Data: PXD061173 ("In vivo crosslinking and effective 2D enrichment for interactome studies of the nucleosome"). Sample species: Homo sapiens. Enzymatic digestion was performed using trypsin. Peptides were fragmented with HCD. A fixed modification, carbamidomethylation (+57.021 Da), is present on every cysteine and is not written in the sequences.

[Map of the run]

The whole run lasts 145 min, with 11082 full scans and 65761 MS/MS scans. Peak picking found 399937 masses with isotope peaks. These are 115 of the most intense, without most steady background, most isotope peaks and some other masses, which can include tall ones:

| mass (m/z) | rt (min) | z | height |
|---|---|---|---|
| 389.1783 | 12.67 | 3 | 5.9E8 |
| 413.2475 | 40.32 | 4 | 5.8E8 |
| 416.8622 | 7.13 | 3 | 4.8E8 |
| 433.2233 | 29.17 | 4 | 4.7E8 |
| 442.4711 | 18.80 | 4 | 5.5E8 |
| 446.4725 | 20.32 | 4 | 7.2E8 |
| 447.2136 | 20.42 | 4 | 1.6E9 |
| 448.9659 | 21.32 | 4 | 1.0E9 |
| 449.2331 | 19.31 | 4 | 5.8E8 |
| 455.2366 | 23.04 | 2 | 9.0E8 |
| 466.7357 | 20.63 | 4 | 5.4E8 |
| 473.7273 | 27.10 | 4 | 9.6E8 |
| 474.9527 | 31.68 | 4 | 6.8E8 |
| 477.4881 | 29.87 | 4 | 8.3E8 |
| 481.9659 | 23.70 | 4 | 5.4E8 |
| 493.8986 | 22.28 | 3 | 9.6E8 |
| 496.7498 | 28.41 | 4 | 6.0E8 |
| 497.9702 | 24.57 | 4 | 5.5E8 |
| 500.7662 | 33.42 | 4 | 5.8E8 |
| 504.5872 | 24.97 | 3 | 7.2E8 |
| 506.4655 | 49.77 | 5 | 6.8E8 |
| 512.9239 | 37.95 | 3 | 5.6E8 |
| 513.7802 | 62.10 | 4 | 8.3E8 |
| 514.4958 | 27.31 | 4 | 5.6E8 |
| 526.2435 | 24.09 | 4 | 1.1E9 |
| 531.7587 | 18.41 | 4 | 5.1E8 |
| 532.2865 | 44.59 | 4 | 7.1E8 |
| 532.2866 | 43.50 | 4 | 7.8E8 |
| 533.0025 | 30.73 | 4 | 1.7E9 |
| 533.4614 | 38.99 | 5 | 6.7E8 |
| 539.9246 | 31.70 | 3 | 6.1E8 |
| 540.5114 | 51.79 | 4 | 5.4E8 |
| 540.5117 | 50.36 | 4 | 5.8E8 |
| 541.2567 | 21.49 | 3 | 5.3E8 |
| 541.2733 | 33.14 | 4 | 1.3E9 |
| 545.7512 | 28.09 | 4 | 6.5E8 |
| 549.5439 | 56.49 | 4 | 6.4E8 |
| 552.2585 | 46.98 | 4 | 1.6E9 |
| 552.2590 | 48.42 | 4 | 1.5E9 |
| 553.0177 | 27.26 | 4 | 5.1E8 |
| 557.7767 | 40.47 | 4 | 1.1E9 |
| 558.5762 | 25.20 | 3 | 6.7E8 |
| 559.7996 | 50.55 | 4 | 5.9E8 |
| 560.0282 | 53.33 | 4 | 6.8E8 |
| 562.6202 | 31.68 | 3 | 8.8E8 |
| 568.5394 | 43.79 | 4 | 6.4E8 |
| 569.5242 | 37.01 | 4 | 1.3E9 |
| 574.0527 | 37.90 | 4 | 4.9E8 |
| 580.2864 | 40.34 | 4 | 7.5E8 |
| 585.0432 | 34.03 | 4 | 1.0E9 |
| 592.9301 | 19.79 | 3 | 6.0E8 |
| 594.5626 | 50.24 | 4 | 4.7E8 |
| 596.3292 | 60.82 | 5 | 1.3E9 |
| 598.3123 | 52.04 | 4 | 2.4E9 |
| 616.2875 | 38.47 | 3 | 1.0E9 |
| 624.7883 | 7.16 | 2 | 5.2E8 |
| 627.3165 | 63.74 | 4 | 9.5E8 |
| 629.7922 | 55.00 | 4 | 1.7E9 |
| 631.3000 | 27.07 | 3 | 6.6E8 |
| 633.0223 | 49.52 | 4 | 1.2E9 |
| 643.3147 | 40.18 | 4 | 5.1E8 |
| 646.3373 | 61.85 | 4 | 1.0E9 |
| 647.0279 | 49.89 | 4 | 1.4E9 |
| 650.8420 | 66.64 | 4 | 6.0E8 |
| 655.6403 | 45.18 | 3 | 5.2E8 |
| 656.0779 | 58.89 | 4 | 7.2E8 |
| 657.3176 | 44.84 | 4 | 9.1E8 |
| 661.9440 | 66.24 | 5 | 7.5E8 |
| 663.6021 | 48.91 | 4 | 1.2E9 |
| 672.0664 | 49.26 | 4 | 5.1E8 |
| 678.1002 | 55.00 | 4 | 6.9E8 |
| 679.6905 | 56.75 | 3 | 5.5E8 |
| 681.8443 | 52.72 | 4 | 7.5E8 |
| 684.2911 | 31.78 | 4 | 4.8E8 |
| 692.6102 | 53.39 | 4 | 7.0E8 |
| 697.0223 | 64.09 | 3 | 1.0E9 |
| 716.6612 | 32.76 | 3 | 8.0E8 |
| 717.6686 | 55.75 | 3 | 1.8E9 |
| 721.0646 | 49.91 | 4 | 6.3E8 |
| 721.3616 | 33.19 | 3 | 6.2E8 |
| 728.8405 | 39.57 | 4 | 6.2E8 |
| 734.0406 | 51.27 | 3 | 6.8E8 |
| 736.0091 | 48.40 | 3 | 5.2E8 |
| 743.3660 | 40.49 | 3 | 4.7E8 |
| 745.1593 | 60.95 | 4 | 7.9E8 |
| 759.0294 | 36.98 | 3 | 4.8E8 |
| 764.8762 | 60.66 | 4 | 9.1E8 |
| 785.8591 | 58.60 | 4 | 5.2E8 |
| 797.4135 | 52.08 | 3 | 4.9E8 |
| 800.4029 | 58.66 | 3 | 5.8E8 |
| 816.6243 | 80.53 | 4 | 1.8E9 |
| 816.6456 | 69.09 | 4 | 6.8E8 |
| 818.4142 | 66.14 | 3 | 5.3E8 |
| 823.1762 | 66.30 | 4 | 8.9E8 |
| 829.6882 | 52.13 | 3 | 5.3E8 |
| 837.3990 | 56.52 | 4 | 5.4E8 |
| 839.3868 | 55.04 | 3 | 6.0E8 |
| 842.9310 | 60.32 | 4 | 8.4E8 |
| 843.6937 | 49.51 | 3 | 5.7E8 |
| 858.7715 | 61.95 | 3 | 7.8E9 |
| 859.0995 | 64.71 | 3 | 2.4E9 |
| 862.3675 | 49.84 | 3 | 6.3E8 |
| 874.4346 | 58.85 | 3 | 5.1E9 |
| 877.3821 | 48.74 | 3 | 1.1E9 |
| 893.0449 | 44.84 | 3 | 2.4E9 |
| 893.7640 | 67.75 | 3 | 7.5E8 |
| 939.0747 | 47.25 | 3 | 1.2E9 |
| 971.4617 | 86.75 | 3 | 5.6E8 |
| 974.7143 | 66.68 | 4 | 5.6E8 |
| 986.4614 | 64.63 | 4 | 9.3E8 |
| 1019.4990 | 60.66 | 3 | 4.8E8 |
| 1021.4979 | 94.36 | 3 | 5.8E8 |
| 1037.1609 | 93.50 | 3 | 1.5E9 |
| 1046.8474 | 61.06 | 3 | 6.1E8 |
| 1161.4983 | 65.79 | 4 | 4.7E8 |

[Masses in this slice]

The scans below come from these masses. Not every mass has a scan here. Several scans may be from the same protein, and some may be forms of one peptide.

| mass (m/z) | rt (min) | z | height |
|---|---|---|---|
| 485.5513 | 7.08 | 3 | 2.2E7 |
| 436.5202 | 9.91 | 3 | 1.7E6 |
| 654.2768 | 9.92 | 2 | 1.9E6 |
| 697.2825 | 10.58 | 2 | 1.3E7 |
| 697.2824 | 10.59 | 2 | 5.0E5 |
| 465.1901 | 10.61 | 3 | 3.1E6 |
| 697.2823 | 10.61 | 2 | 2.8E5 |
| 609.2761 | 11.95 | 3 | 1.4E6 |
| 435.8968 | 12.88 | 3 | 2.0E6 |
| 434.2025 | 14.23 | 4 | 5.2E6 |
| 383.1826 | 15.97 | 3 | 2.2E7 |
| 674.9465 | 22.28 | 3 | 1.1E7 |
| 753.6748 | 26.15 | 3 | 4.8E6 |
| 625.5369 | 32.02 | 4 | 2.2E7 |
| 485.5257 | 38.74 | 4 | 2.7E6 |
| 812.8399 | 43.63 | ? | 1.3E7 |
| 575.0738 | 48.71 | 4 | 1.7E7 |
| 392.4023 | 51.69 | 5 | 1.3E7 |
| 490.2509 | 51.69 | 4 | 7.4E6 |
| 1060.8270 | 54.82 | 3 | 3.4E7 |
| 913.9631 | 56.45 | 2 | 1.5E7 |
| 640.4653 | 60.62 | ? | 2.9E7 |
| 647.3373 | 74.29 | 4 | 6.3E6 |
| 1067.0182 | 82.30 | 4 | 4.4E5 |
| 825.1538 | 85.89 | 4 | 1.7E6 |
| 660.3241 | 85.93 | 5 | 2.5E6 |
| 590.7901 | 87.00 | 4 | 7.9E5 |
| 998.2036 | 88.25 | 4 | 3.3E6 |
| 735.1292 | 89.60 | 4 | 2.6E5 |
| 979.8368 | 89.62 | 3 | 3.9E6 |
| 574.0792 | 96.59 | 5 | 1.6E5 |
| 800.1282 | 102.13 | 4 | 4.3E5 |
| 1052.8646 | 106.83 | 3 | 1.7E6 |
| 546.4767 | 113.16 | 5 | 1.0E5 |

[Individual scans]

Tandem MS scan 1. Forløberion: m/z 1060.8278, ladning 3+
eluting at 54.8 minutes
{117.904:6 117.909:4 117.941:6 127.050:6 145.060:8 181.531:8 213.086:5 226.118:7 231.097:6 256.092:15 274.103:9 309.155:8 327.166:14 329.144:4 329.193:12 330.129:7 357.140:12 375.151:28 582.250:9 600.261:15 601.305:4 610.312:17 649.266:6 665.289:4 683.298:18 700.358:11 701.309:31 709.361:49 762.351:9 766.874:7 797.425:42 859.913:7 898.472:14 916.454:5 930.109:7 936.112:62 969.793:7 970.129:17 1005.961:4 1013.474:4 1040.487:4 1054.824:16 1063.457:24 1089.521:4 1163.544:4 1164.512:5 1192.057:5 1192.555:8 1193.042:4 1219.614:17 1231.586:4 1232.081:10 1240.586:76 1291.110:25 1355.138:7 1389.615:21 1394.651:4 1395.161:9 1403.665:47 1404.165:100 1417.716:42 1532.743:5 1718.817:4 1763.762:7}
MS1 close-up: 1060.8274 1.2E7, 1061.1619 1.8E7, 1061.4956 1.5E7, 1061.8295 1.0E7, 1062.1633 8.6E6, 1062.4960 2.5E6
Candidate: AKGSET[Phospho]PGATPGSKIWDPTPSHTPAGAATPGR
Conf.: about even
Not ruled out: AKGSETPGAT[Phospho]PGSKIWDPTPSHTPAGAATPGR, less likely; AKGS[Phospho]ETPGATPGSKIWDPTPSHTPAGAATPGR, less likely; AKGSETPGATPGS[Phospho]KIWDPTPSHTPAGAATPGR, less likely
The doubt is over which residue is modified.
Protein: Splicing factor 3B subunit 1 (SF3B1, O75533), if the peptide is right
Interpreted peaks (best match): 226.12 [PGA internal], 256.09 [GSE-H2O internal], 274.10 [GSE internal], 327.17 [b4-NH3], 329.19 [y3], 601.31 [y13-H2O²⁺], 610.31 [y13²⁺], 700.36 [y15-H2O²⁺], 709.36 [y15²⁺], 766.87 [y16²⁺], 797.43 [y9], 859.91 [y17²⁺], 898.47 [y10], 916.45 [y18²⁺], 1192.56 [b23²⁺], 1219.61 [y13], 1417.72 [y15], 1532.74 [y16], 1718.82 [y17]

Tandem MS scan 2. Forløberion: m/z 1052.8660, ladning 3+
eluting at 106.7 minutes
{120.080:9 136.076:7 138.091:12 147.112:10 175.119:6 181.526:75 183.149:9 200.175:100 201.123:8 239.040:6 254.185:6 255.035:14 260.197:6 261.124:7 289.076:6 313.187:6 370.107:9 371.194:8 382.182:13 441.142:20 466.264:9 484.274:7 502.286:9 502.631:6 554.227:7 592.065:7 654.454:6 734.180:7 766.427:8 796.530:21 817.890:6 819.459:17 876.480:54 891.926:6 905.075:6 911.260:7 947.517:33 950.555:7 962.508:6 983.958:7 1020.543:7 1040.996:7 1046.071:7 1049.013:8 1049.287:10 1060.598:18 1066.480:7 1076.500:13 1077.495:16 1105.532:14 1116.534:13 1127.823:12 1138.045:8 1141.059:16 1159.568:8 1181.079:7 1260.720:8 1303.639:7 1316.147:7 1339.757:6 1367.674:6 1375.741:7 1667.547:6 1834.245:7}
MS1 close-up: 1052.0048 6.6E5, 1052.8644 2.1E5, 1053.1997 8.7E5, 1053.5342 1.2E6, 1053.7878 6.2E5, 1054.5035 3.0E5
Candidate: GYADSPSKAGAAPYVQAFDSLLAGPVAEYLK
Conf.: highly likely
Not ruled out: none
Protein: Adenylyl cyclase-associated protein 1 (CAP1, Q01518)
Interpreted peaks: 120.08 [imm(F)], 136.08 [imm(Y)], 147.11 [y1], 260.20 [y2], 313.19 [PSK internal], 817.89 [b17²⁺], 819.46 [y7], 876.48 [y8], 947.52 [y9], 1060.60 [y10], 1076.50 [b12], 1077.50 [b12 isotope], 1105.53 [b22²⁺], 1141.06 [b23²⁺], 1260.72 [y12], 1367.67 [b28²⁺], 1375.74 [y13]

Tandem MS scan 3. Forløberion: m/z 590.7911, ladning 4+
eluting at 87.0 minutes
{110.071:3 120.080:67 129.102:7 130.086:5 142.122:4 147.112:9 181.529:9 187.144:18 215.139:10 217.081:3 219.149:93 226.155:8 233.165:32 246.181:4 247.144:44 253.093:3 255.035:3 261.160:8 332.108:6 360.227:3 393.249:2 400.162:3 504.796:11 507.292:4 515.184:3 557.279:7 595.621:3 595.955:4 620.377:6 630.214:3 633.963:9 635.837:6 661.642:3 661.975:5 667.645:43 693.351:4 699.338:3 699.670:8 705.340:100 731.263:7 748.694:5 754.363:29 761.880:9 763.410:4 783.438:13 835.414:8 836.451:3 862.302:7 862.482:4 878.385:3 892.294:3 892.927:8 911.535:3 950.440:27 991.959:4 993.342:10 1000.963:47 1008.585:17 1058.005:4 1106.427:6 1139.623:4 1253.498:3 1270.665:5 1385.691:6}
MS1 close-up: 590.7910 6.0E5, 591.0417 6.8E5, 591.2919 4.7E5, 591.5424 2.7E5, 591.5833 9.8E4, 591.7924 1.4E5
Candidate: VFITDDFHDMMPKYLNFVK
Conf.: almost certain
Not ruled out: none
Protein: Endoplasmin (HSP90B1, P14625)
Interpreted peaks: 110.07 [imm(H)], 120.08 [imm(F)], 129.10 [y1-H2O], 130.09 [y1-NH3], 147.11 [y1], 187.14 [IT-CO internal], 215.14 [IT internal], 217.08 [TD internal], 219.15 [a2], 226.16 [PK internal], 233.17 [FI-CO internal], 246.18 [y2], 247.14 [b2], 253.09 [HD internal], 261.16 [FI internal], 332.11 [TDD internal], 360.23 [b3], 393.25 [y3], 400.16 [DFH internal], 504.80 [y8²⁺], 507.29 [y4], 515.18 [DDFH internal], 557.28 [y13³⁺], 595.62 [y14³⁺], 595.96 [y14³⁺ isotope], 620.38 [y5], 633.96 [y15³⁺], 635.84 [y10²⁺], 667.65 [y16³⁺], 693.35 [y11²⁺], 705.34 [y17³⁺], 754.36 [y18³⁺], 761.88 [y12²⁺], 763.41 [PKYLNF internal], 783.44 [y6], 835.41 [y13²⁺], 892.93 [y14²⁺], 911.54 [y7], 950.44 [y15²⁺], 991.96 [y16-H2O²⁺], 1000.96 [y16²⁺], 1008.59 [y8], 1139.62 [y9], 1270.67 [y10], 1385.69 [y11]

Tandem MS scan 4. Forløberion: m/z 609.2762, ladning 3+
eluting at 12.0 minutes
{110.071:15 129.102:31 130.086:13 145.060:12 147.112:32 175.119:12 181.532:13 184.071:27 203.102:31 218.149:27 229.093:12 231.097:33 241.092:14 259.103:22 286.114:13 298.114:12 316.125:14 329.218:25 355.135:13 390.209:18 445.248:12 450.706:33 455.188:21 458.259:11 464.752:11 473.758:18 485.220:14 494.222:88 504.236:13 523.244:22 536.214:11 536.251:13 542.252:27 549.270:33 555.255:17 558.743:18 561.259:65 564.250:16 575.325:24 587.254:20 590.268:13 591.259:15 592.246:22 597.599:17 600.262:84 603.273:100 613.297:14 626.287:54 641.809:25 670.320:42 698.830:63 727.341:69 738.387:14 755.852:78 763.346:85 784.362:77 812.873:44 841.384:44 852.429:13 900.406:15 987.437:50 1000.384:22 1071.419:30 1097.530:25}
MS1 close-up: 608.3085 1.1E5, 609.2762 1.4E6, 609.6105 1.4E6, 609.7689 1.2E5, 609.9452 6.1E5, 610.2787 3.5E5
Candidate: GSGGGGGGGGQGSTNYGKSQR
Conf.: almost certain
Not ruled out: none
Protein: Isoform 3 of Heterogeneous nuclear ribonucleoprotein A/B (HNRNPAB, Q99729-3)
Interpreted peaks: 145.06 [b2], 175.12 [y1], 184.07 [b3-H2O], 229.09 [GGGG internal], 241.09 [b4-H2O], 259.10 [b4], 298.11 [b5-H2O], 316.13 [b5], 355.14 [b6-H2O], 390.21 [y3], 542.25 [y18³⁺], 549.27 [y10²⁺], 561.26 [y19³⁺], 575.33 [y5], 590.27 [y20³⁺], 603.27 [p-H2O³⁺], 613.30 [y11²⁺], 641.81 [y12²⁺], 670.32 [y13²⁺], 698.83 [y14²⁺], 727.34 [y15²⁺], 738.39 [y6], 755.85 [y16²⁺], 784.36 [y17²⁺], 812.87 [y18²⁺], 841.38 [y19²⁺], 852.43 [y7], 1097.53 [y10]

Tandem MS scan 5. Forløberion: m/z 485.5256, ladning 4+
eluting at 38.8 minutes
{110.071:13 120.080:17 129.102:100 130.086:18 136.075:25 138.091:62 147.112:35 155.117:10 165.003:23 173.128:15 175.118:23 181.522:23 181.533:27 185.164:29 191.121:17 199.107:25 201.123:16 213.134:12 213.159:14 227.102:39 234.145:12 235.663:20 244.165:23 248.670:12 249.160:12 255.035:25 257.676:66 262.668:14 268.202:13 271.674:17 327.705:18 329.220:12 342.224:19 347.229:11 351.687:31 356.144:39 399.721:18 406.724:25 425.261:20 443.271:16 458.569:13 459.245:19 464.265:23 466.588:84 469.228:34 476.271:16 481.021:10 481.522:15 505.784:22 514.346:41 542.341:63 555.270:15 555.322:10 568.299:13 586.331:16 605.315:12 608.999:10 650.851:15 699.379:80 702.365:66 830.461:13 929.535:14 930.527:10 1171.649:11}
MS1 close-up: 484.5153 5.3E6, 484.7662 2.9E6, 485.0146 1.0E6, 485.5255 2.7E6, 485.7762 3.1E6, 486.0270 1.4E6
Candidate: RGKTVPEELVKPEELSK
Conf.: almost certain
Not ruled out: none
Protein: Pre-mRNA-processing factor 19 (PRPF19, Q9UMS4)
Interpreted peaks: 129.10 [y1-H2O], 130.09 [y1-NH3], 147.11 [y1], 173.13 [TV-CO internal], 185.16 [LV-CO internal], 199.11 [PE-CO internal], 201.12 [TV internal], 213.13 [b4-H2O²⁺], 213.16 [LV internal], 227.10 [PE internal], 234.15 [y2], 262.67 [b5-H2O²⁺], 271.67 [b5²⁺], 329.22 [y3-H2O], 342.22 [b3], 347.23 [y3], 351.69 [y6²⁺], 356.14 [PEE internal], 406.72 [y7-H2O²⁺], 425.26 [b4-H2O], 443.27 [b4], 459.25 [y4-NH3], 466.59 [y12³⁺], 469.23 [PEEL internal], 476.27 [y4], 481.02 [p-H2O⁴⁺], 505.78 [b9²⁺], 514.35 [a5], 542.34 [b5], 555.32 [b10²⁺], 568.30 [PEELV internal], 586.33 [y10²⁺], 605.32 [y5], 650.85 [y11²⁺], 699.38 [y12²⁺], 702.37 [y6], 830.46 [y7], 929.54 [y8], 1171.65 [y10]

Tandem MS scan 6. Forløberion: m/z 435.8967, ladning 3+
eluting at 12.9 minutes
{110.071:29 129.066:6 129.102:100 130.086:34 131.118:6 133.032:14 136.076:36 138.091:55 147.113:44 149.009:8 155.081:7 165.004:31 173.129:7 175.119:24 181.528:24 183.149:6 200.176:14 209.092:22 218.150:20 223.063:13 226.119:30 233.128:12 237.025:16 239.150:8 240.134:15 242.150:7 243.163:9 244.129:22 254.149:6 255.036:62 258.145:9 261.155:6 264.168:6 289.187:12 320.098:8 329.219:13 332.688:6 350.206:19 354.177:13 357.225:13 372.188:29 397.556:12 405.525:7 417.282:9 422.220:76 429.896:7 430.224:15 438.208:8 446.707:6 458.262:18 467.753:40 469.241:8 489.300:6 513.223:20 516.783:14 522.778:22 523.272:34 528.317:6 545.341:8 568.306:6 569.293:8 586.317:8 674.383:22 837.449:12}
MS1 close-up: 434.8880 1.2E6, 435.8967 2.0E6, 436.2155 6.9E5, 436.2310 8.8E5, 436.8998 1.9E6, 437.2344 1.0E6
Candidate: DKQPYEQKAAK
Conf.: almost certain
Not ruled out: none
Protein: High mobility group protein B2 (HMGB2, P26583)
Interpreted peaks: 129.10 [y1-H2O], 130.09 [y1-NH3], 136.08 [imm(Y)], 147.11 [y1], 218.15 [y2], 226.12 [b2-H2O], 244.13 [b2], 289.19 [y3], 354.18 [b3-H2O], 372.19 [b3], 397.56 [y10³⁺], 417.28 [y4], 429.90 [p-H2O³⁺], 430.22 [p-NH3³⁺], 467.75 [y8²⁺], 469.24 [b4], 522.78 [y9-H2O²⁺], 523.27 [y9-NH3²⁺], 528.32 [y5-NH3], 545.34 [y5], 674.38 [y6], 837.45 [y7]

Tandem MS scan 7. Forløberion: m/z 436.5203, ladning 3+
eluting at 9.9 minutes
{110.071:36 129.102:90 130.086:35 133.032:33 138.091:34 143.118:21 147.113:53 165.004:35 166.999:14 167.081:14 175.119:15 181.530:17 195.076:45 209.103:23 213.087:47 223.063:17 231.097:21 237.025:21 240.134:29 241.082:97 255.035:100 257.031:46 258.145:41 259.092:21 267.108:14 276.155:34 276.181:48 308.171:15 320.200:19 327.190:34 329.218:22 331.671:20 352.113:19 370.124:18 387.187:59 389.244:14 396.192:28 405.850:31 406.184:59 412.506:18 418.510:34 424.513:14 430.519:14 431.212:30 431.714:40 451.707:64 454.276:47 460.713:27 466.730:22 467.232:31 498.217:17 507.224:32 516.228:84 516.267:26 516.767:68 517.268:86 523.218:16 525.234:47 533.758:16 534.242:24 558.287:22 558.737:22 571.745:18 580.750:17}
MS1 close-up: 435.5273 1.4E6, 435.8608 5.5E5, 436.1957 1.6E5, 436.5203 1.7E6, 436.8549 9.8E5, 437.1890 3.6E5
Candidate: EEEEEKEEEK
Conf.: almost certain
Not ruled out: none
Protein: Calnexin (CANX, P27824)
Interpreted peaks: 129.10 [y1-H2O], 130.09 [y1-NH3], 147.11 [y1], 231.10 [a2], 241.08 [b2-H2O], 258.15 [y2-H2O], 259.09 [b2], 276.16 [y2], 331.67 [y5²⁺], 370.12 [b3-H2O], 387.19 [y3-H2O], 396.19 [y6²⁺], 430.52 [p-H2O³⁺], 451.71 [y7-H2O²⁺], 460.71 [y7²⁺], 516.23 [y4-H2O], 525.23 [y8²⁺], 534.24 [y4], 580.75 [y9-H2O²⁺]

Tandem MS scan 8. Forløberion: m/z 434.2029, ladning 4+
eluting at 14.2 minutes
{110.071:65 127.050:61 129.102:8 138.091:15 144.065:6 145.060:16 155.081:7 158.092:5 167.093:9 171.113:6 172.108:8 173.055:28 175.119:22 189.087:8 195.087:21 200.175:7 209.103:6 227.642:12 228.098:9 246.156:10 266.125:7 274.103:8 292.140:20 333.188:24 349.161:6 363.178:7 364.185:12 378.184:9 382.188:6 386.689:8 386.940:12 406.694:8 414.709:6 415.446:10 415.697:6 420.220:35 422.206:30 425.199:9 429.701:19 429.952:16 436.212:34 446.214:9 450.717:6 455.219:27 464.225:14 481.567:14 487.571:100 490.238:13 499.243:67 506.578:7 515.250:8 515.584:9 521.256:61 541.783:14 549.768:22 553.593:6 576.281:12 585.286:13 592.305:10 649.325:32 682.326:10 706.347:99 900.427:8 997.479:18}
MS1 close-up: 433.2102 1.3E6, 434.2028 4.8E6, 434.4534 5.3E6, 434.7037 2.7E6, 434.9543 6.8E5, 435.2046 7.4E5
Candidate: GDTPGHATPGHGGATSSAR
Conf.: almost certain
Not ruled out: none
Protein: Splicing factor 3B subunit 1 (SF3B1, O75533)
Interpreted peaks: 110.07 [imm(H)], 145.06 [a2], 155.08 [PG internal], 158.09 [y1-NH3], 167.09 [GH-CO internal], 173.06 [b2], 175.12 [y1], 189.09 [TS internal], 195.09 [GH internal], 209.10 [HA internal], 246.16 [y2], 266.13 [GHA internal], 274.10 [b3], 292.14 [PGH internal], 333.19 [y3], 349.16 [PGHG internal], 363.18 [PGHA internal], 420.22 [y4], 422.21 [y9²⁺], 429.70 [p-H2O⁴⁺], 429.95 [p-NH3⁴⁺], 436.21 [y14³⁺], 450.72 [y10²⁺], 455.22 [y15³⁺], 464.23 [PGHAT internal], 487.57 [y16³⁺], 490.24 [y11-H2O²⁺], 499.24 [y11²⁺], 521.26 [y17³⁺], 549.77 [y12²⁺], 576.28 [y13-H2O²⁺], 585.29 [y13²⁺], 592.31 [y6], 649.33 [y7], 682.33 [y15²⁺], 706.35 [y8], 900.43 [y10], 997.48 [y11]

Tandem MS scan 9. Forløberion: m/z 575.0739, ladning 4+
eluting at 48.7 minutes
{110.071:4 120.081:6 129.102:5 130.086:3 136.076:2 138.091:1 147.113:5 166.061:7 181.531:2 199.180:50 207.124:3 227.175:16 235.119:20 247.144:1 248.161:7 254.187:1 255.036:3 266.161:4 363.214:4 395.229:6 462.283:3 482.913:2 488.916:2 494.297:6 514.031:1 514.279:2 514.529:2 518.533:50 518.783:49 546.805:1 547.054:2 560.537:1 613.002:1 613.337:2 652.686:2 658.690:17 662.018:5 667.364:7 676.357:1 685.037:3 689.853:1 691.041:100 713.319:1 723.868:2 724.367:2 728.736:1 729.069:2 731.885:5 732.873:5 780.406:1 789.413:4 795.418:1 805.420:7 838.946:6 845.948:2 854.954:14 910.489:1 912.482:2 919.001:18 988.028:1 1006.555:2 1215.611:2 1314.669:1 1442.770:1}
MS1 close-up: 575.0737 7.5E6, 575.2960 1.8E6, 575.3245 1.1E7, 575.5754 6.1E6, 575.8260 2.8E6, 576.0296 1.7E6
Candidate: LLPHKVFEGNRPTNSIVFTK
Conf.: almost certain
Not ruled out: none
Protein: Glucose-6-phosphate isomerase (GPI, P06744)
Interpreted peaks: 110.07 [imm(H)], 120.08 [imm(F)], 129.10 [y1-H2O], 130.09 [y1-NH3], 147.11 [y1], 199.18 [a2], 207.12 [PH-CO internal], 227.18 [b2], 235.12 [PH internal], 247.14 [VF internal], 248.16 [y2], 266.16 [HK internal], 363.21 [PHK internal], 395.23 [y3], 462.28 [PHKV internal], 494.30 [y4], 518.53 [y18⁴⁺], 518.78 [y18⁴⁺ isotope], 546.81 [y19⁴⁺], 547.05 [y19⁴⁺ isotope], 613.00 [y16³⁺], 613.34 [y16³⁺ isotope], 658.69 [y17³⁺], 667.36 [y12²⁺], 691.04 [y18³⁺], 728.74 [y19³⁺], 729.07 [y19³⁺ isotope], 731.89 [y13²⁺], 805.42 [y14²⁺], 845.95 [b15²⁺], 854.95 [y15²⁺], 910.49 [y16-NH3²⁺], 919.00 [y16²⁺], 1006.56 [y9]

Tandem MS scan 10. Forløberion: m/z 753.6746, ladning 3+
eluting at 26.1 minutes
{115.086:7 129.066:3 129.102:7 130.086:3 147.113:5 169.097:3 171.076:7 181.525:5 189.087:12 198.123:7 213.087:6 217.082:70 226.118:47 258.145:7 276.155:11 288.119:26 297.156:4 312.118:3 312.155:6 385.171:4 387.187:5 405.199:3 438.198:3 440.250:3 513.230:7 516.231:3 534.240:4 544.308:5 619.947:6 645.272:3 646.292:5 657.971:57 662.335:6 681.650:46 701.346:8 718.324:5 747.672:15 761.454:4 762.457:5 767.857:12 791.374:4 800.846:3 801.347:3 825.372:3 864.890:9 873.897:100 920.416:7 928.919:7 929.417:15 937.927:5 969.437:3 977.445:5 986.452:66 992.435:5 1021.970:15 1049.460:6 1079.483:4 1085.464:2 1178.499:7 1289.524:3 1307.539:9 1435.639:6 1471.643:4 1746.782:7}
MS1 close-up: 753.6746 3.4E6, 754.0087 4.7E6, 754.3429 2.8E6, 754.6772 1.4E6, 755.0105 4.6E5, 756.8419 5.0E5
Relative to scan 7, the neutral mass is about 951.46 Da heavier. The peaks in common include that scan's y1, y2 and y4.
Candidate: TDAPQPDVKEEEEEKEEEK
Conf.: almost certain
Not ruled out: none
Protein: Calnexin (CANX, P27824)
Interpreted peaks: 129.10 [y1-H2O], 130.09 [y1-NH3], 147.11 [y1], 169.10 [AP internal], 189.09 [a2], 198.12 [PQ-CO internal], 213.09 [PD internal], 217.08 [b2], 226.12 [PQ internal], 258.15 [y2-H2O], 276.16 [y2], 288.12 [b3], 297.16 [APQ internal], 312.16 [PDV internal], 385.17 [b4], 387.19 [y3-H2O], 405.20 [y3], 438.20 [PQPD internal], 440.25 [PDVK internal], 513.23 [b5], 516.23 [y4-H2O], 534.24 [y4], 645.27 [y10-H2O²⁺], 657.97 [y16³⁺], 662.34 [y5], 681.65 [y17³⁺], 718.32 [y11²⁺], 747.67 [p-H2O³⁺], 767.86 [y12²⁺], 791.37 [y6], 825.37 [y13²⁺], 864.89 [y14-H2O²⁺], 873.90 [y14²⁺], 920.42 [y7], 928.92 [y15-H2O²⁺], 929.42 [y15-NH3²⁺], 937.93 [y15²⁺], 977.45 [y16-H2O²⁺], 986.45 [y16²⁺], 992.44 [b17²⁺], 1021.97 [y17²⁺], 1049.46 [y8], 1079.48 [y18²⁺], 1178.50 [y9], 1289.52 [y10-H2O], 1307.54 [y10], 1435.64 [y11], 1746.78 [y14]

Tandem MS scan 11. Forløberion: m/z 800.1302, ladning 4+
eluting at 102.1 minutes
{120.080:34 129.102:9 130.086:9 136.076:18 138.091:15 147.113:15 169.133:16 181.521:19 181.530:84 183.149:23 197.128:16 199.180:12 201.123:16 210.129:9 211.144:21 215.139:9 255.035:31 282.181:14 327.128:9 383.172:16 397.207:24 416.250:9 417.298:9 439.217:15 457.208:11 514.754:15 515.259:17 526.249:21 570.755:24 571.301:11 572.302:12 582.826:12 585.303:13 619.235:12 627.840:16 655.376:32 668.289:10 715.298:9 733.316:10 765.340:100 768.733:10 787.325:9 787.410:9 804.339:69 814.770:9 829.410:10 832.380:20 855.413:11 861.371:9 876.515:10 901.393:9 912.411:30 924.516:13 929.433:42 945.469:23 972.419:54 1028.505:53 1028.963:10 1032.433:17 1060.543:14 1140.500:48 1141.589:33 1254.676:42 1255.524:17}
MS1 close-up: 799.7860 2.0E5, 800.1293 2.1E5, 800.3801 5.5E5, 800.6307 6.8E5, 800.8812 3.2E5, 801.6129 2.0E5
Candidate: PVPSGFSAGEVLIPLADEYDPMFPNDYEK
Conf.: highly likely
Not ruled out: none
Protein: Splicing factor 45 (RBM17, Q96I25)
Interpreted peaks: 120.08 [imm(F)], 129.10 [y1-H2O], 130.09 [y1-NH3], 136.08 [imm(Y)], 147.11 [y1], 169.13 [a2], 183.15 [IP-CO internal], 197.13 [b2], 211.14 [IP internal], 282.18 [PLA internal], 327.13 [PND internal], 383.17 [y6²⁺], 397.21 [PLAD internal], 439.22 [y3], 526.25 [PLADE internal], 570.76 [y9²⁺], 585.30 [b6], 619.24 [PNDYE internal], 668.29 [y5], 765.34 [y6], 912.41 [y7], 929.43 [b10], 972.42 [y16²⁺], 1028.51 [b11], 1028.96 [y17²⁺], 1140.50 [y9], 1141.59 [b12], 1254.68 [b13], 1255.52 [y10]

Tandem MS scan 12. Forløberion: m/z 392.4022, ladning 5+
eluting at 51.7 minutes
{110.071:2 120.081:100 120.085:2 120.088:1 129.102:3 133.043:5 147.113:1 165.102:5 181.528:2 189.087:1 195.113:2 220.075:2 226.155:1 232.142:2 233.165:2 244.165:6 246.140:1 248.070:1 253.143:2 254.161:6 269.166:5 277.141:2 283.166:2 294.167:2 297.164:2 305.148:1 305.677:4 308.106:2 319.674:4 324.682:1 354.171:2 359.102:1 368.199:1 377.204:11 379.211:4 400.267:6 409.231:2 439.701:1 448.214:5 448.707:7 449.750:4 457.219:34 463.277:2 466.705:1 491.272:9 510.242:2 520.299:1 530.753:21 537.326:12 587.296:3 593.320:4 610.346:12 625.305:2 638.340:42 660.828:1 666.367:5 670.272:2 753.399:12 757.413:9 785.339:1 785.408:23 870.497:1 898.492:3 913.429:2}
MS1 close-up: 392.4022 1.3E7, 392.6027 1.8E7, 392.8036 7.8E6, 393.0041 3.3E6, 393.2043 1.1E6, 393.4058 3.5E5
Candidate: RPPS[Dehydrated]AFFLFCSEHRPK
Conf.: highly likely
Not ruled out: none
Protein: High mobility group protein B2 (HMGB2, P26583)
Interpreted peaks: 110.07 [imm(H)], 120.08 [imm(F)], 129.10 [y1-H2O], 133.04 [imm(C(cam))], 147.11 [y1], 195.11 [PP internal], 220.08 [CS-CO internal], 226.16 [y2-H2O], 244.17 [y2], 246.14 [b5²⁺], 248.07 [CS internal], 254.16 [b2], 269.17 [y4²⁺], 294.17 [HR internal], 305.15 [y7³⁺], 308.11 [FC internal], 319.67 [b6²⁺], 324.68 [y5-H2O²⁺], 354.17 [y8³⁺], 368.20 [y6-H2O²⁺], 377.20 [y6²⁺], 400.27 [y3], 448.21 [y7-H2O²⁺], 448.71 [y7-NH3²⁺], 449.75 [b8²⁺], 457.22 [y7²⁺], 463.28 [a5], 491.27 [b5], 510.24 [SEHR internal], 520.30 [y4-NH3], 530.75 [y8²⁺], 537.33 [y4], 587.30 [y9²⁺], 610.35 [a6], 638.34 [b6], 660.83 [y10²⁺], 666.37 [y5], 753.40 [y6], 757.41 [a7], 785.41 [b7], 870.50 [a8], 898.49 [b8], 913.43 [y7]

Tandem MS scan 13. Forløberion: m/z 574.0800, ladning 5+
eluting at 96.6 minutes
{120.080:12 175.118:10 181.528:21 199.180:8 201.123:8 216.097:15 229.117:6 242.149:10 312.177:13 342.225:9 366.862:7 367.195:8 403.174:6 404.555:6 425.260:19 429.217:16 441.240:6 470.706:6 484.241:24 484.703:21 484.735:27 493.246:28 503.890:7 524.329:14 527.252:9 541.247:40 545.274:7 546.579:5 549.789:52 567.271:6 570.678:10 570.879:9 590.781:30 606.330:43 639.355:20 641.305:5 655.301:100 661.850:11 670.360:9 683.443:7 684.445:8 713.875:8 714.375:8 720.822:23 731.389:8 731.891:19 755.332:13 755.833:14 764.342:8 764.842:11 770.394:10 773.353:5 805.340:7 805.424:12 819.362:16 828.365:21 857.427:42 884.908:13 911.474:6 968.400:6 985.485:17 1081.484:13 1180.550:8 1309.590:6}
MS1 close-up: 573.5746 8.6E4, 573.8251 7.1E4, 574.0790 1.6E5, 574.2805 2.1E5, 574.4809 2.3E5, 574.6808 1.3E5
Candidate: DLAHCHAYLVEMSQLLQSMDVLHR
Conf.: almost certain
Not ruled out: none
Protein: Oxysterol-binding protein-related protein 3 (OSBPL3, Q9H4L5)
Interpreted peaks: 175.12 [y1], 201.12 [a2], 216.10 [SQ internal], 229.12 [b2], 242.15 [QL internal], 312.18 [y2], 366.86 [y9³⁺], 367.20 [y9³⁺ isotope], 403.17 [b7²⁺], 404.56 [y10³⁺], 425.26 [y3], 429.22 [y7²⁺], 484.24 [y8-H2O²⁺], 484.70 [b8²⁺], 484.74 [y8-NH3²⁺], 493.25 [y8²⁺], 524.33 [y4], 541.25 [b9²⁺], 549.79 [y9²⁺], 570.68 [p-NH3⁵⁺], 570.88 [p-NH3⁵⁺ isotope], 590.78 [b10²⁺], 606.33 [y10²⁺], 639.36 [y5], 655.30 [b11²⁺], 661.85 [y11-NH3²⁺], 670.36 [y11²⁺], 713.88 [y12²⁺], 714.38 [y12²⁺ isotope], 720.82 [b12²⁺], 755.33 [b13-H2O²⁺], 755.83 [b13-H2O²⁺ isotope], 764.34 [b13²⁺], 764.84 [b13²⁺ isotope], 770.39 [y6], 805.34 [b7], 819.36 [b14-H2O²⁺], 828.37 [b14²⁺], 857.43 [y7], 884.91 [b15²⁺], 968.40 [b8], 985.49 [y8], 1081.48 [b9], 1180.55 [b10], 1309.59 [b11]

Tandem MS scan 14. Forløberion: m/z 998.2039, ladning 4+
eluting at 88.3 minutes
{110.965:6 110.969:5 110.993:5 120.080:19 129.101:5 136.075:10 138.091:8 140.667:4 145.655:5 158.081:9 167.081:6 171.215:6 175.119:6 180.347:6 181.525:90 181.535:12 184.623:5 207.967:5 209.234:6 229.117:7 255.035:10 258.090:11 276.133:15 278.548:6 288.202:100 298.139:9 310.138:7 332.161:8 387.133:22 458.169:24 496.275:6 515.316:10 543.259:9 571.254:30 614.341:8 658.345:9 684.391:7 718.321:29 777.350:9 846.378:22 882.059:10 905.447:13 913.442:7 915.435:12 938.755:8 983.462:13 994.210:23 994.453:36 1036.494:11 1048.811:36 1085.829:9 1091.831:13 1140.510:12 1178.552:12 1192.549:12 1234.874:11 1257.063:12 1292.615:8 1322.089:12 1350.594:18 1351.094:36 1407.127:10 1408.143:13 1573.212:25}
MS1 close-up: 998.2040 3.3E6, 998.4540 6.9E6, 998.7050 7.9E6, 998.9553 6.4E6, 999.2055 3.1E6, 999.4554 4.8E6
Candidate: CPEALFQPSFLGMESCGIHETTFNSIMKCDVDIR
Conf.: highly likely
Not ruled out: none
Protein: Actin, cytoplasmic 2 (ACTG1, P63261) (or a close relative)
Interpreted peaks: 120.08 [imm(F)], 175.12 [y1], 229.12 [DI internal], 258.09 [b2], 276.13 [FQ internal], 288.20 [y2], 298.14 [PEA internal], 332.16 [PSF internal], 387.13 [b3], 458.17 [b4], 543.26 [a5], 571.25 [b5], 718.32 [b6], 777.35 [y6], 846.38 [b7], 905.45 [y7], 983.46 [y16²⁺], 1036.49 [y8], 1048.81 [y27³⁺], 1140.51 [y29³⁺], 1234.87 [b32³⁺], 1322.09 [y22²⁺], 1350.59 [y23²⁺], 1351.09 [y23²⁺ isotope], 1407.13 [y24²⁺]

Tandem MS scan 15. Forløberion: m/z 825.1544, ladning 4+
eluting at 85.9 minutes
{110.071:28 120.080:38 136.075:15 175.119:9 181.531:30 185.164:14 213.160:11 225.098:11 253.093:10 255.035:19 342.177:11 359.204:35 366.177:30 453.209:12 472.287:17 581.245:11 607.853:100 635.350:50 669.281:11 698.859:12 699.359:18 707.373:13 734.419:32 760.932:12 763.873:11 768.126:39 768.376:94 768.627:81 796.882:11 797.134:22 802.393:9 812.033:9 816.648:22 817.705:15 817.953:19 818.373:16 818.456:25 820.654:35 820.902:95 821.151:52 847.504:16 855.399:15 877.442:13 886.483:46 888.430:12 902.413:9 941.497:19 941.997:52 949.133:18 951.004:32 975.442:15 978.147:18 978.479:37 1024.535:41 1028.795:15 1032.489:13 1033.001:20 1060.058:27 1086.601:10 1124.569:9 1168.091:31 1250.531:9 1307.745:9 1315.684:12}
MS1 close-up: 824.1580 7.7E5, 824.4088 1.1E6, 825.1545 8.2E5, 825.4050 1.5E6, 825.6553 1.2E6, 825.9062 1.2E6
Candidate: LDHSTDFFSEAFEHNGRPYSLLVYIPSR
Conf.: almost certain
Not ruled out: none
Protein: 1,4-alpha-glucan-branching enzyme (GBE1, Q04446)
Interpreted peaks: 110.07 [imm(H)], 120.08 [imm(F)], 136.08 [imm(Y)], 175.12 [y1], 185.16 [LV-CO internal], 213.16 [LV internal], 225.10 [HS internal], 253.09 [DH internal], 342.18 [y3-NH3], 359.20 [y3], 366.18 [b3], 453.21 [b4], 472.29 [y4], 581.25 [b10-H2O²⁺], 635.35 [y5], 669.28 [b6], 734.42 [y6], 760.93 [y13²⁺], 768.13 [y26⁴⁺], 768.38 [y26⁴⁺ isotope], 768.63 [y26⁴⁺ 2nd isotope], 796.88 [y27⁴⁺], 797.13 [y27⁴⁺ isotope], 817.71 [b21³⁺], 817.95 [y14²⁺], 818.46 [y14²⁺ isotope], 820.65 [p-H2O⁴⁺], 820.90 [p-NH3⁴⁺], 821.15 [p-NH3⁴⁺ isotope], 847.50 [y7], 855.40 [b22³⁺], 886.48 [y15²⁺], 942.00 [y16-H2O²⁺], 949.13 [y24³⁺], 951.00 [y16²⁺], 978.15 [y25³⁺], 978.48 [y25³⁺ isotope], 1024.54 [y17²⁺], 1060.06 [y18²⁺], 1124.57 [y19²⁺], 1168.09 [y20²⁺], 1250.53 [b11], 1307.75 [y11]

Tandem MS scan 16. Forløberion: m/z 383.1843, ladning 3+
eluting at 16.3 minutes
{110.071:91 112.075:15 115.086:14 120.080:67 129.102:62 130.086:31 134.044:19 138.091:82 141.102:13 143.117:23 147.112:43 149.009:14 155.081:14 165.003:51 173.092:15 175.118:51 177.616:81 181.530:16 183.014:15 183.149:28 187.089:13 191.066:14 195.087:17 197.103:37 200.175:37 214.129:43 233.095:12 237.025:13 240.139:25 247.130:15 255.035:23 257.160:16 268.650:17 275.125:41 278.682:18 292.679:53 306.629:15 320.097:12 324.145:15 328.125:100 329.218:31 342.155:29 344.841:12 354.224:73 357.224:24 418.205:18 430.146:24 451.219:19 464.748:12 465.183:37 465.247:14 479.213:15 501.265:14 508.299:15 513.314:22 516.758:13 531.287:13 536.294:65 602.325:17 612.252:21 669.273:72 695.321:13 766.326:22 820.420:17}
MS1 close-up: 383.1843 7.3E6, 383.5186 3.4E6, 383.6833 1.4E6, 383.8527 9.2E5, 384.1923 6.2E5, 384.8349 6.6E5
Candidate: GRPAPGFHHGD
Conf.: almost certain
Not ruled out: none
Protein: Far upstream element-binding protein 1 (FUBP1, Q96AE4)
Interpreted peaks: 110.07 [imm(H)], 120.08 [imm(F)], 134.04 [y1], 191.07 [y2], 197.10 [b2-NH3], 214.13 [b2], 233.10 [y4²⁺], 240.14 [b5²⁺], 268.65 [b6²⁺], 306.63 [y5²⁺], 328.13 [y3], 342.16 [GFH internal], 465.18 [y4], 479.21 [GFHH internal], 508.30 [a6], 536.29 [b6], 612.25 [y5], 669.27 [y6], 766.33 [y7], 820.42 [b8]

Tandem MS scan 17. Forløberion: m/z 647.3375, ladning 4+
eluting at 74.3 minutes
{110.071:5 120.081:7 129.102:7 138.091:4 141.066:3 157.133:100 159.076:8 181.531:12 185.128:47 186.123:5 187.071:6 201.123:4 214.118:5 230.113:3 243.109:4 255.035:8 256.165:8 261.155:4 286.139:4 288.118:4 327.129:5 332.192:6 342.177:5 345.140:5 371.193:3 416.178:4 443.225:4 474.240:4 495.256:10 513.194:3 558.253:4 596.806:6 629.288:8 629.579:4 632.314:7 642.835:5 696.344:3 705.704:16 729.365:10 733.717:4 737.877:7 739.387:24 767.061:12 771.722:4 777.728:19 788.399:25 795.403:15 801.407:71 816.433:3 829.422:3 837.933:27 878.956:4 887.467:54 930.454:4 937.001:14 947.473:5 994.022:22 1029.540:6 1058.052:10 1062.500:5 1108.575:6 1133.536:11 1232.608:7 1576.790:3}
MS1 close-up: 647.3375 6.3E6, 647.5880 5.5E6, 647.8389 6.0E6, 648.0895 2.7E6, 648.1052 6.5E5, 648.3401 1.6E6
Candidate: AIADTGANVVVTGGKVADMALHYANK
Conf.: almost certain
Not ruled out: none
Protein: T-complex protein 1 subunit theta (CCT8, P50990)
Interpreted peaks: 110.07 [imm(H)], 129.10 [y1-H2O], 141.07 [TG-H2O internal], 157.13 [a2], 159.08 [TG internal], 185.13 [b2], 186.12 [GK internal], 187.07 [AD internal], 201.12 [VT internal], 214.12 [NV internal], 230.11 [TGA internal], 243.11 [GAN internal], 256.17 [b3], 261.16 [y2], 286.14 [VAD internal], 288.12 [ADT internal], 332.19 [y3], 342.18 [GANV internal], 345.14 [ADTG internal], 371.19 [b4], 474.24 [y8²⁺], 495.26 [y4], 629.58 [y25⁴⁺], 632.31 [y5], 642.84 [p-H2O⁴⁺], 705.70 [y21³⁺], 729.37 [y14-NH3²⁺], 737.88 [y14²⁺], 739.39 [y22³⁺], 777.73 [y23³⁺], 788.40 [y15²⁺], 795.40 [b9-H2O], 801.41 [y24³⁺], 816.43 [y7], 829.42 [y16-NH3²⁺], 837.93 [y16²⁺], 878.96 [y17-NH3²⁺], 887.47 [y17²⁺], 930.45 [y8-NH3], 937.00 [y18²⁺], 947.47 [y8], 994.02 [y19²⁺], 1029.54 [y20²⁺], 1058.05 [y21²⁺], 1062.50 [y9], 1108.58 [y22²⁺], 1133.54 [y10], 1232.61 [y11]

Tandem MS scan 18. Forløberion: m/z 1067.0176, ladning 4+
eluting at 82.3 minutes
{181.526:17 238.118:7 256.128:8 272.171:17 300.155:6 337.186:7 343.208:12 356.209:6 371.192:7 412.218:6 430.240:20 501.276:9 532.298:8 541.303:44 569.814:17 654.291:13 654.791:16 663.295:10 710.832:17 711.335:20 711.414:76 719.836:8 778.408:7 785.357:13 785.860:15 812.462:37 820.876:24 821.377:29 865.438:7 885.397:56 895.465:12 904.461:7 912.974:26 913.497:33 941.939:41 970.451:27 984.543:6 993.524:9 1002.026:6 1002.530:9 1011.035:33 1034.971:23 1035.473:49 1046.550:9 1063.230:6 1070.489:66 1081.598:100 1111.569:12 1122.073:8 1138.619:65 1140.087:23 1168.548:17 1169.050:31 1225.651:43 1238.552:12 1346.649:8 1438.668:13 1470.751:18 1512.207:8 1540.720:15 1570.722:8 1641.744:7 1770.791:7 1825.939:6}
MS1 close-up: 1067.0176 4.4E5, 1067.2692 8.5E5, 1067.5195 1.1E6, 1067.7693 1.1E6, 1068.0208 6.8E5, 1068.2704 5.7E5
Candidate: QPPHSRPCLPTAQACT[Phospho]MSHHPAASHDGAQPLRVLFRR
Conf.: less likely
Not ruled out: GVGAEPLLPWNRMLQTQNAAFQPNQY[Phospho]QM[Oxidation]LAGPGGYPPR via the M+1 peak, less likely
Interpreted peaks (best match): 1070.49 [b19-H3PO4²⁺], 1470.75 [b13]

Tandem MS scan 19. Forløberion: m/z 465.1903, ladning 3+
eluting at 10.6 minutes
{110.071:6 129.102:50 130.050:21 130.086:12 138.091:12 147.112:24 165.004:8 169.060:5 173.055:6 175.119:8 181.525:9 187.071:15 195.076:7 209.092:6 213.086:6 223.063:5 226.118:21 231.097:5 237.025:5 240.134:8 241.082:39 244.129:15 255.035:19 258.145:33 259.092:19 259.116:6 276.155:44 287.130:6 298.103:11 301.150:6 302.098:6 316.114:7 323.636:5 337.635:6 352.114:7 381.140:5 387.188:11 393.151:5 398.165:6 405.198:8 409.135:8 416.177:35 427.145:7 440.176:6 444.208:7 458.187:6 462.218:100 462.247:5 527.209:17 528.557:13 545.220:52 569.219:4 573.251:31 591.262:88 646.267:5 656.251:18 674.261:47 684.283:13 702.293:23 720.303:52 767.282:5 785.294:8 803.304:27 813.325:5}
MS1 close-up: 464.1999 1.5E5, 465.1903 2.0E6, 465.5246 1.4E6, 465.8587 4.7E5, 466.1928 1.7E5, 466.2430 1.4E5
Candidate: DKGDEEEEGEEK
Conf.: almost certain
Not ruled out: none
Protein: Calnexin (CANX, P27824)
Interpreted peaks: 129.10 [y1-H2O], 130.09 [y1-NH3], 147.11 [y1], 169.06 [EG-H2O internal], 173.06 [GD internal], 187.07 [EG internal], 226.12 [b2-H2O], 231.10 [EE-CO internal], 241.08 [EE-H2O internal], 244.13 [b2], 258.15 [y2-H2O], 259.09 [EE internal], 276.16 [y2], 287.13 [y5-H2O²⁺], 298.10 [EEG-H2O internal], 301.15 [b3], 302.10 [GDE internal], 316.11 [EEG internal], 337.64 [b6²⁺], 387.19 [y3-H2O], 393.15 [b7-H2O²⁺], 398.17 [b4-H2O], 405.20 [y3], 416.18 [b4], 444.21 [y4-H2O], 462.22 [y4], 527.21 [b5-H2O], 545.22 [b5], 573.25 [y5-H2O], 591.26 [y5], 646.27 [a6], 656.25 [b6-H2O], 674.26 [b6], 702.29 [y6-H2O], 720.30 [y6], 785.29 [b7-H2O], 803.30 [b7]

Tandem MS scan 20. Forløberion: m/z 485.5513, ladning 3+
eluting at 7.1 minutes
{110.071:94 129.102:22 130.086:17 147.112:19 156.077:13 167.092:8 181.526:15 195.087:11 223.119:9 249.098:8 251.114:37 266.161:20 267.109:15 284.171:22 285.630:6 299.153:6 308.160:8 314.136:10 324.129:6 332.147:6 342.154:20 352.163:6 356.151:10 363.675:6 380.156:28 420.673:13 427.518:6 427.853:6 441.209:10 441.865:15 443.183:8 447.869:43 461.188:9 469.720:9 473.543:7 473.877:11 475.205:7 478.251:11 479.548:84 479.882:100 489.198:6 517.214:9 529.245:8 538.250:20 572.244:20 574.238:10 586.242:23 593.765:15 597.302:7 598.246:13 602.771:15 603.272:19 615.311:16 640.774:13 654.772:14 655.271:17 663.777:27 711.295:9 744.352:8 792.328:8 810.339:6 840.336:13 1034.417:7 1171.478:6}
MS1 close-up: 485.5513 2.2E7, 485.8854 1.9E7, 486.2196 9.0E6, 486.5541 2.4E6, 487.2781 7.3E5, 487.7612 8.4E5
Candidate: [Acetyl]-AHEHGHEHGHHK
Conf.: almost certain
Not ruled out: none
Protein: NADH dehydrogenase [ubiquinone] 1 beta subcomplex subunit 3 (NDUFB3, O43676)
Interpreted peaks: 110.07 [imm(H)], 129.10 [y1-H2O], 130.09 [y1-NH3], 147.11 [y1], 167.09 [HG-CO internal], 195.09 [HG internal], 223.12 [a2], 249.10 [HE-H2O internal], 251.11 [b2], 266.16 [y2-H2O], 267.11 [HE internal], 284.17 [y2], 308.16 [y5²⁺], 324.13 [EHG internal], 332.15 [HGH internal], 352.16 [a3], 356.15 [b6²⁺], 363.68 [y6-H2O²⁺], 380.16 [b3], 420.67 [b7²⁺], 441.21 [y7²⁺], 447.87 [y11³⁺], 461.19 [HEHG internal], 469.72 [y8²⁺], 478.25 [y4], 479.55 [p-H2O³⁺], 479.88 [p-H2O³⁺ isotope], 489.20 [b8²⁺], 517.21 [b4], 529.25 [y9-H2O²⁺], 538.25 [y9²⁺], 574.24 [b5], 586.24 [b10²⁺], 593.77 [y10-H2O²⁺], 602.77 [y10²⁺], 603.27 [y10²⁺ isotope], 615.31 [y5], 654.77 [b11²⁺], 655.27 [b11²⁺ isotope], 711.30 [b6], 744.35 [y6], 840.34 [b7], 1034.42 [b9], 1171.48 [b10]

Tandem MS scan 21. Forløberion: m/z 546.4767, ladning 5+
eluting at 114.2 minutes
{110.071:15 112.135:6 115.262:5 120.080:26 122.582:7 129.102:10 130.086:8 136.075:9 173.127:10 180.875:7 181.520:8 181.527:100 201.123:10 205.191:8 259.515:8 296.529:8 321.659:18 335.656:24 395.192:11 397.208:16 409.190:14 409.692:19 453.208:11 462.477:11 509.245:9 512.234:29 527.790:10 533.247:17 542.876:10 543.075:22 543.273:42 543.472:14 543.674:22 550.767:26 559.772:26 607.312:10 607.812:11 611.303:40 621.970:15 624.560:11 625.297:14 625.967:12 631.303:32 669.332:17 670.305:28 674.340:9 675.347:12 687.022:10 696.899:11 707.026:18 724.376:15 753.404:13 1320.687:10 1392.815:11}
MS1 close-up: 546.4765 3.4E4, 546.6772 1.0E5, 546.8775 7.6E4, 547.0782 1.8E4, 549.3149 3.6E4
Candidate: DRFNHFSLTLNTNHGHILVDYSK
Conf.: highly likely
Not ruled out: none
Protein: Glucose-6-phosphate isomerase (GPI, P06744)
Interpreted peaks: 110.07 [imm(H)], 120.08 [imm(F)], 129.10 [y1-H2O], 130.09 [y1-NH3], 136.08 [imm(Y)], 173.13 [SL-CO internal], 201.12 [SL internal], 335.66 [b5²⁺], 397.21 [y3], 409.19 [b6²⁺], 509.25 [b8²⁺], 512.23 [y4], 533.25 [b4], 542.88 [p-H2O⁵⁺], 543.08 [p-NH3⁵⁺], 543.27 [p-NH3⁵⁺ isotope], 543.47 [p-NH3⁵⁺ 2nd isotope], 543.67 [p-NH3⁵⁺ 3rd isotope], 550.77 [b9-H2O²⁺], 559.77 [b9²⁺], 607.31 [b10-H2O²⁺], 607.81 [b10-H2O²⁺ isotope], 611.30 [y5], 631.30 [b16³⁺], 670.31 [b5], 687.02 [y18³⁺]

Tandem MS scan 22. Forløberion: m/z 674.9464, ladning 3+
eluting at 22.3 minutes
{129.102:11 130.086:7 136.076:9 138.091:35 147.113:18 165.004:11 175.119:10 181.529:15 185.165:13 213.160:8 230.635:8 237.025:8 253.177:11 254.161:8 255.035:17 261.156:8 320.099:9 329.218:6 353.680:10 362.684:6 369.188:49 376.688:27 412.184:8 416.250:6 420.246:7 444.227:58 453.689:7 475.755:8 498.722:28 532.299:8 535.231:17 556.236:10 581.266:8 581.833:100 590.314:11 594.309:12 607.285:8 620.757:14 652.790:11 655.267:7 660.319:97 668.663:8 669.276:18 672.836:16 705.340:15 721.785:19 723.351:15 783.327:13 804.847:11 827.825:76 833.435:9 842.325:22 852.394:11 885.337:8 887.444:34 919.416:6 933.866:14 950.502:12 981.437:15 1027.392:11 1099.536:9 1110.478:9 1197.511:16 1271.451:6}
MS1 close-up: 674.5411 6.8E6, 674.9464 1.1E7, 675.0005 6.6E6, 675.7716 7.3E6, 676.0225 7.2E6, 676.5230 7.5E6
Candidate: RPDPDSDEDEDYERER
Conf.: almost certain
Not ruled out: none
Protein: Splicing factor 45 (RBM17, Q96I25)
Interpreted peaks: 136.08 [imm(Y)], 175.12 [y1], 230.64 [y3²⁺], 254.16 [b2], 369.19 [b3], 376.69 [y5²⁺], 498.72 [y7²⁺], 556.24 [y8²⁺], 581.27 [b5], 620.76 [y9²⁺], 669.28 [p-NH3³⁺], 721.79 [y11²⁺], 783.33 [b7], 827.83 [y13²⁺], 885.34 [y14²⁺], 933.87 [y15²⁺], 1027.39 [b9]

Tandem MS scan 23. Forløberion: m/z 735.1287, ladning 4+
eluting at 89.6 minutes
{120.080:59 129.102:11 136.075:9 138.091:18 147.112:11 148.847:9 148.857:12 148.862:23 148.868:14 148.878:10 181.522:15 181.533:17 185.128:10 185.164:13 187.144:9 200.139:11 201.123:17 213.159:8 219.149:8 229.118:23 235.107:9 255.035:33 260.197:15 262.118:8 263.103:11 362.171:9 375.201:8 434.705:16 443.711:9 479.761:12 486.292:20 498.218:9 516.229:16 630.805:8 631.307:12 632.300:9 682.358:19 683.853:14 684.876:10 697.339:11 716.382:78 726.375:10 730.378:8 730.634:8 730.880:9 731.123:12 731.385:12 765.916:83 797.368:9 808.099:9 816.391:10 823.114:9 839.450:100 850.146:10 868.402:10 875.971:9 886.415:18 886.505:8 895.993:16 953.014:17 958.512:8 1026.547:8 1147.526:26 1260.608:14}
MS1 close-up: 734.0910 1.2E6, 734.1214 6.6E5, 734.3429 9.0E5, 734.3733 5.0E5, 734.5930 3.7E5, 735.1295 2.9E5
Candidate: VEGTEPTTAFNLFVGNLNFNKSAPELK
Conf.: highly likely
Not ruled out: none
Protein: Nucleolin (NCL, P19338)
Interpreted peaks: 120.08 [imm(F)], 129.10 [y1-H2O], 147.11 [y1], 201.12 [a2], 229.12 [b2], 260.20 [y2], 262.12 [FN internal], 375.20 [FNL internal], 486.29 [y4], 498.22 [b5-H2O], 516.23 [b5], 632.30 [PTTAFN internal], 716.38 [y13²⁺], 730.63 [p-H2O⁴⁺], 730.88 [p-NH3⁴⁺], 765.92 [y14²⁺], 797.37 [b8-H2O], 808.10 [y22³⁺], 839.45 [y15²⁺], 868.40 [b9-H2O], 886.42 [b9], 886.51 [y8], 895.99 [y16²⁺], 953.01 [y17²⁺], 1026.55 [y18²⁺], 1147.53 [b11], 1260.61 [b12]

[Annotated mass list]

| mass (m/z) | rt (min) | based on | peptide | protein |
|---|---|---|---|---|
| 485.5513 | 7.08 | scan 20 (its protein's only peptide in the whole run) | [Acetyl]-AHEHGHEHGHHK | NDUFB3 (rests on one peptide) |
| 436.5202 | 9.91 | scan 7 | EEEEEKEEEK | CANX |
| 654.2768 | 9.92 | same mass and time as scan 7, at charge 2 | EEEEEKEEEK | CANX |
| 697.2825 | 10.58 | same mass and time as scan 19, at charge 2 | DKGDEEEEGEEK | CANX |
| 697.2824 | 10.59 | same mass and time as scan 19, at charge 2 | DKGDEEEEGEEK | CANX |
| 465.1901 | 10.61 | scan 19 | DKGDEEEEGEEK | CANX |
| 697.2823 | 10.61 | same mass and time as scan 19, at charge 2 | DKGDEEEEGEEK | CANX |
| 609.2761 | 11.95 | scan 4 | GSGGGGGGGGQGSTNYGKSQR | HNRNPAB |
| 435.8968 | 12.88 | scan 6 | DKQPYEQKAAK | HMGB2 |
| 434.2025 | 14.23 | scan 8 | GDTPGHATPGHGGATSSAR | SF3B1 |
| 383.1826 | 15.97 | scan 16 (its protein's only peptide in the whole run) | GRPAPGFHHGD | FUBP1 (rests on one peptide) |
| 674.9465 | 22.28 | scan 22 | RPDPDSDEDEDYERER | RBM17 |
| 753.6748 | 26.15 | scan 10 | TDAPQPDVKEEEEEKEEEK | CANX |
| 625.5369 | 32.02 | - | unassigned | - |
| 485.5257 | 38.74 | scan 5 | RGKTVPEELVKPEELSK | PRPF19 |
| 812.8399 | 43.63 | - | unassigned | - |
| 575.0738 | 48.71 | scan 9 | LLPHKVFEGNRPTNSIVFTK | GPI |
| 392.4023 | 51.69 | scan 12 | RPPS[Dehydrated]AFFLFCSEHRPK | HMGB2 |
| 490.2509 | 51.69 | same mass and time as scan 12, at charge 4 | RPPS[Dehydrated]AFFLFCSEHRPK | HMGB2 |
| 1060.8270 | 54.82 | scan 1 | AKGSET[Phospho]PGATPGSKIWDPTPSHTPAGAATPGR (only a guess) | SF3B1, if the peptide is right |
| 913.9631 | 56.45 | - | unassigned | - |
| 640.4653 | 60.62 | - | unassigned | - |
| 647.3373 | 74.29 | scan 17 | AIADTGANVVVTGGKVADMALHYANK | CCT8 |
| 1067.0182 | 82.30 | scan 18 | QPPHSRPCLPTAQACT[Phospho]MSHHPAASHDGAQPLRVLFRR (only a guess) | - |
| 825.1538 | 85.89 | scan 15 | LDHSTDFFSEAFEHNGRPYSLLVYIPSR | GBE1 |
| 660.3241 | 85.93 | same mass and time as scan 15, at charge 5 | LDHSTDFFSEAFEHNGRPYSLLVYIPSR | GBE1 |
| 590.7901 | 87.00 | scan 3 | VFITDDFHDMMPKYLNFVK | HSP90B1 |
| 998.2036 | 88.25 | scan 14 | CPEALFQPSFLGMESCGIHETTFNSIMKCDVDIR | ACTG1 (or a close relative) |
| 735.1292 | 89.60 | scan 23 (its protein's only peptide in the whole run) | VEGTEPTTAFNLFVGNLNFNKSAPELK | NCL (rests on one peptide) |
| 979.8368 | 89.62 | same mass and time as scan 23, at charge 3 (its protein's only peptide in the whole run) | VEGTEPTTAFNLFVGNLNFNKSAPELK | NCL (rests on one peptide) |
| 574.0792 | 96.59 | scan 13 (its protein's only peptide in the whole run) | DLAHCHAYLVEMSQLLQSMDVLHR | OSBPL3 (rests on one peptide) |
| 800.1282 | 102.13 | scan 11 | PVPSGFSAGEVLIPLADEYDPMFPNDYEK | RBM17 |
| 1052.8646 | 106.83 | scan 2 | GYADSPSKAGAAPYVQAFDSLLAGPVAEYLK | CAP1 |
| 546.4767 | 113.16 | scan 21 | DRFNHFSLTLNTNHGHILVDYSK | GPI |

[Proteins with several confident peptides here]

- Scans 6 and 12: 2 peptides of High mobility group protein B2 (HMGB2, P26583). These scans cover residues 97-112 and 140-150 of its 209 residues.
- Scans 7, 10 and 19: 3 peptides of Calnexin (CANX, P27824). These scans cover residues 517-547 of its 592 residues.
- Scans 9 and 21: 2 peptides of Glucose-6-phosphate isomerase (GPI, P06744). These scans cover residues 35-57 and 462-481 of its 558 residues.
- Scans 11 and 22: 2 peptides of Splicing factor 45 (RBM17, Q96I25). These scans cover residues 82-110 and 150-165 of its 401 residues.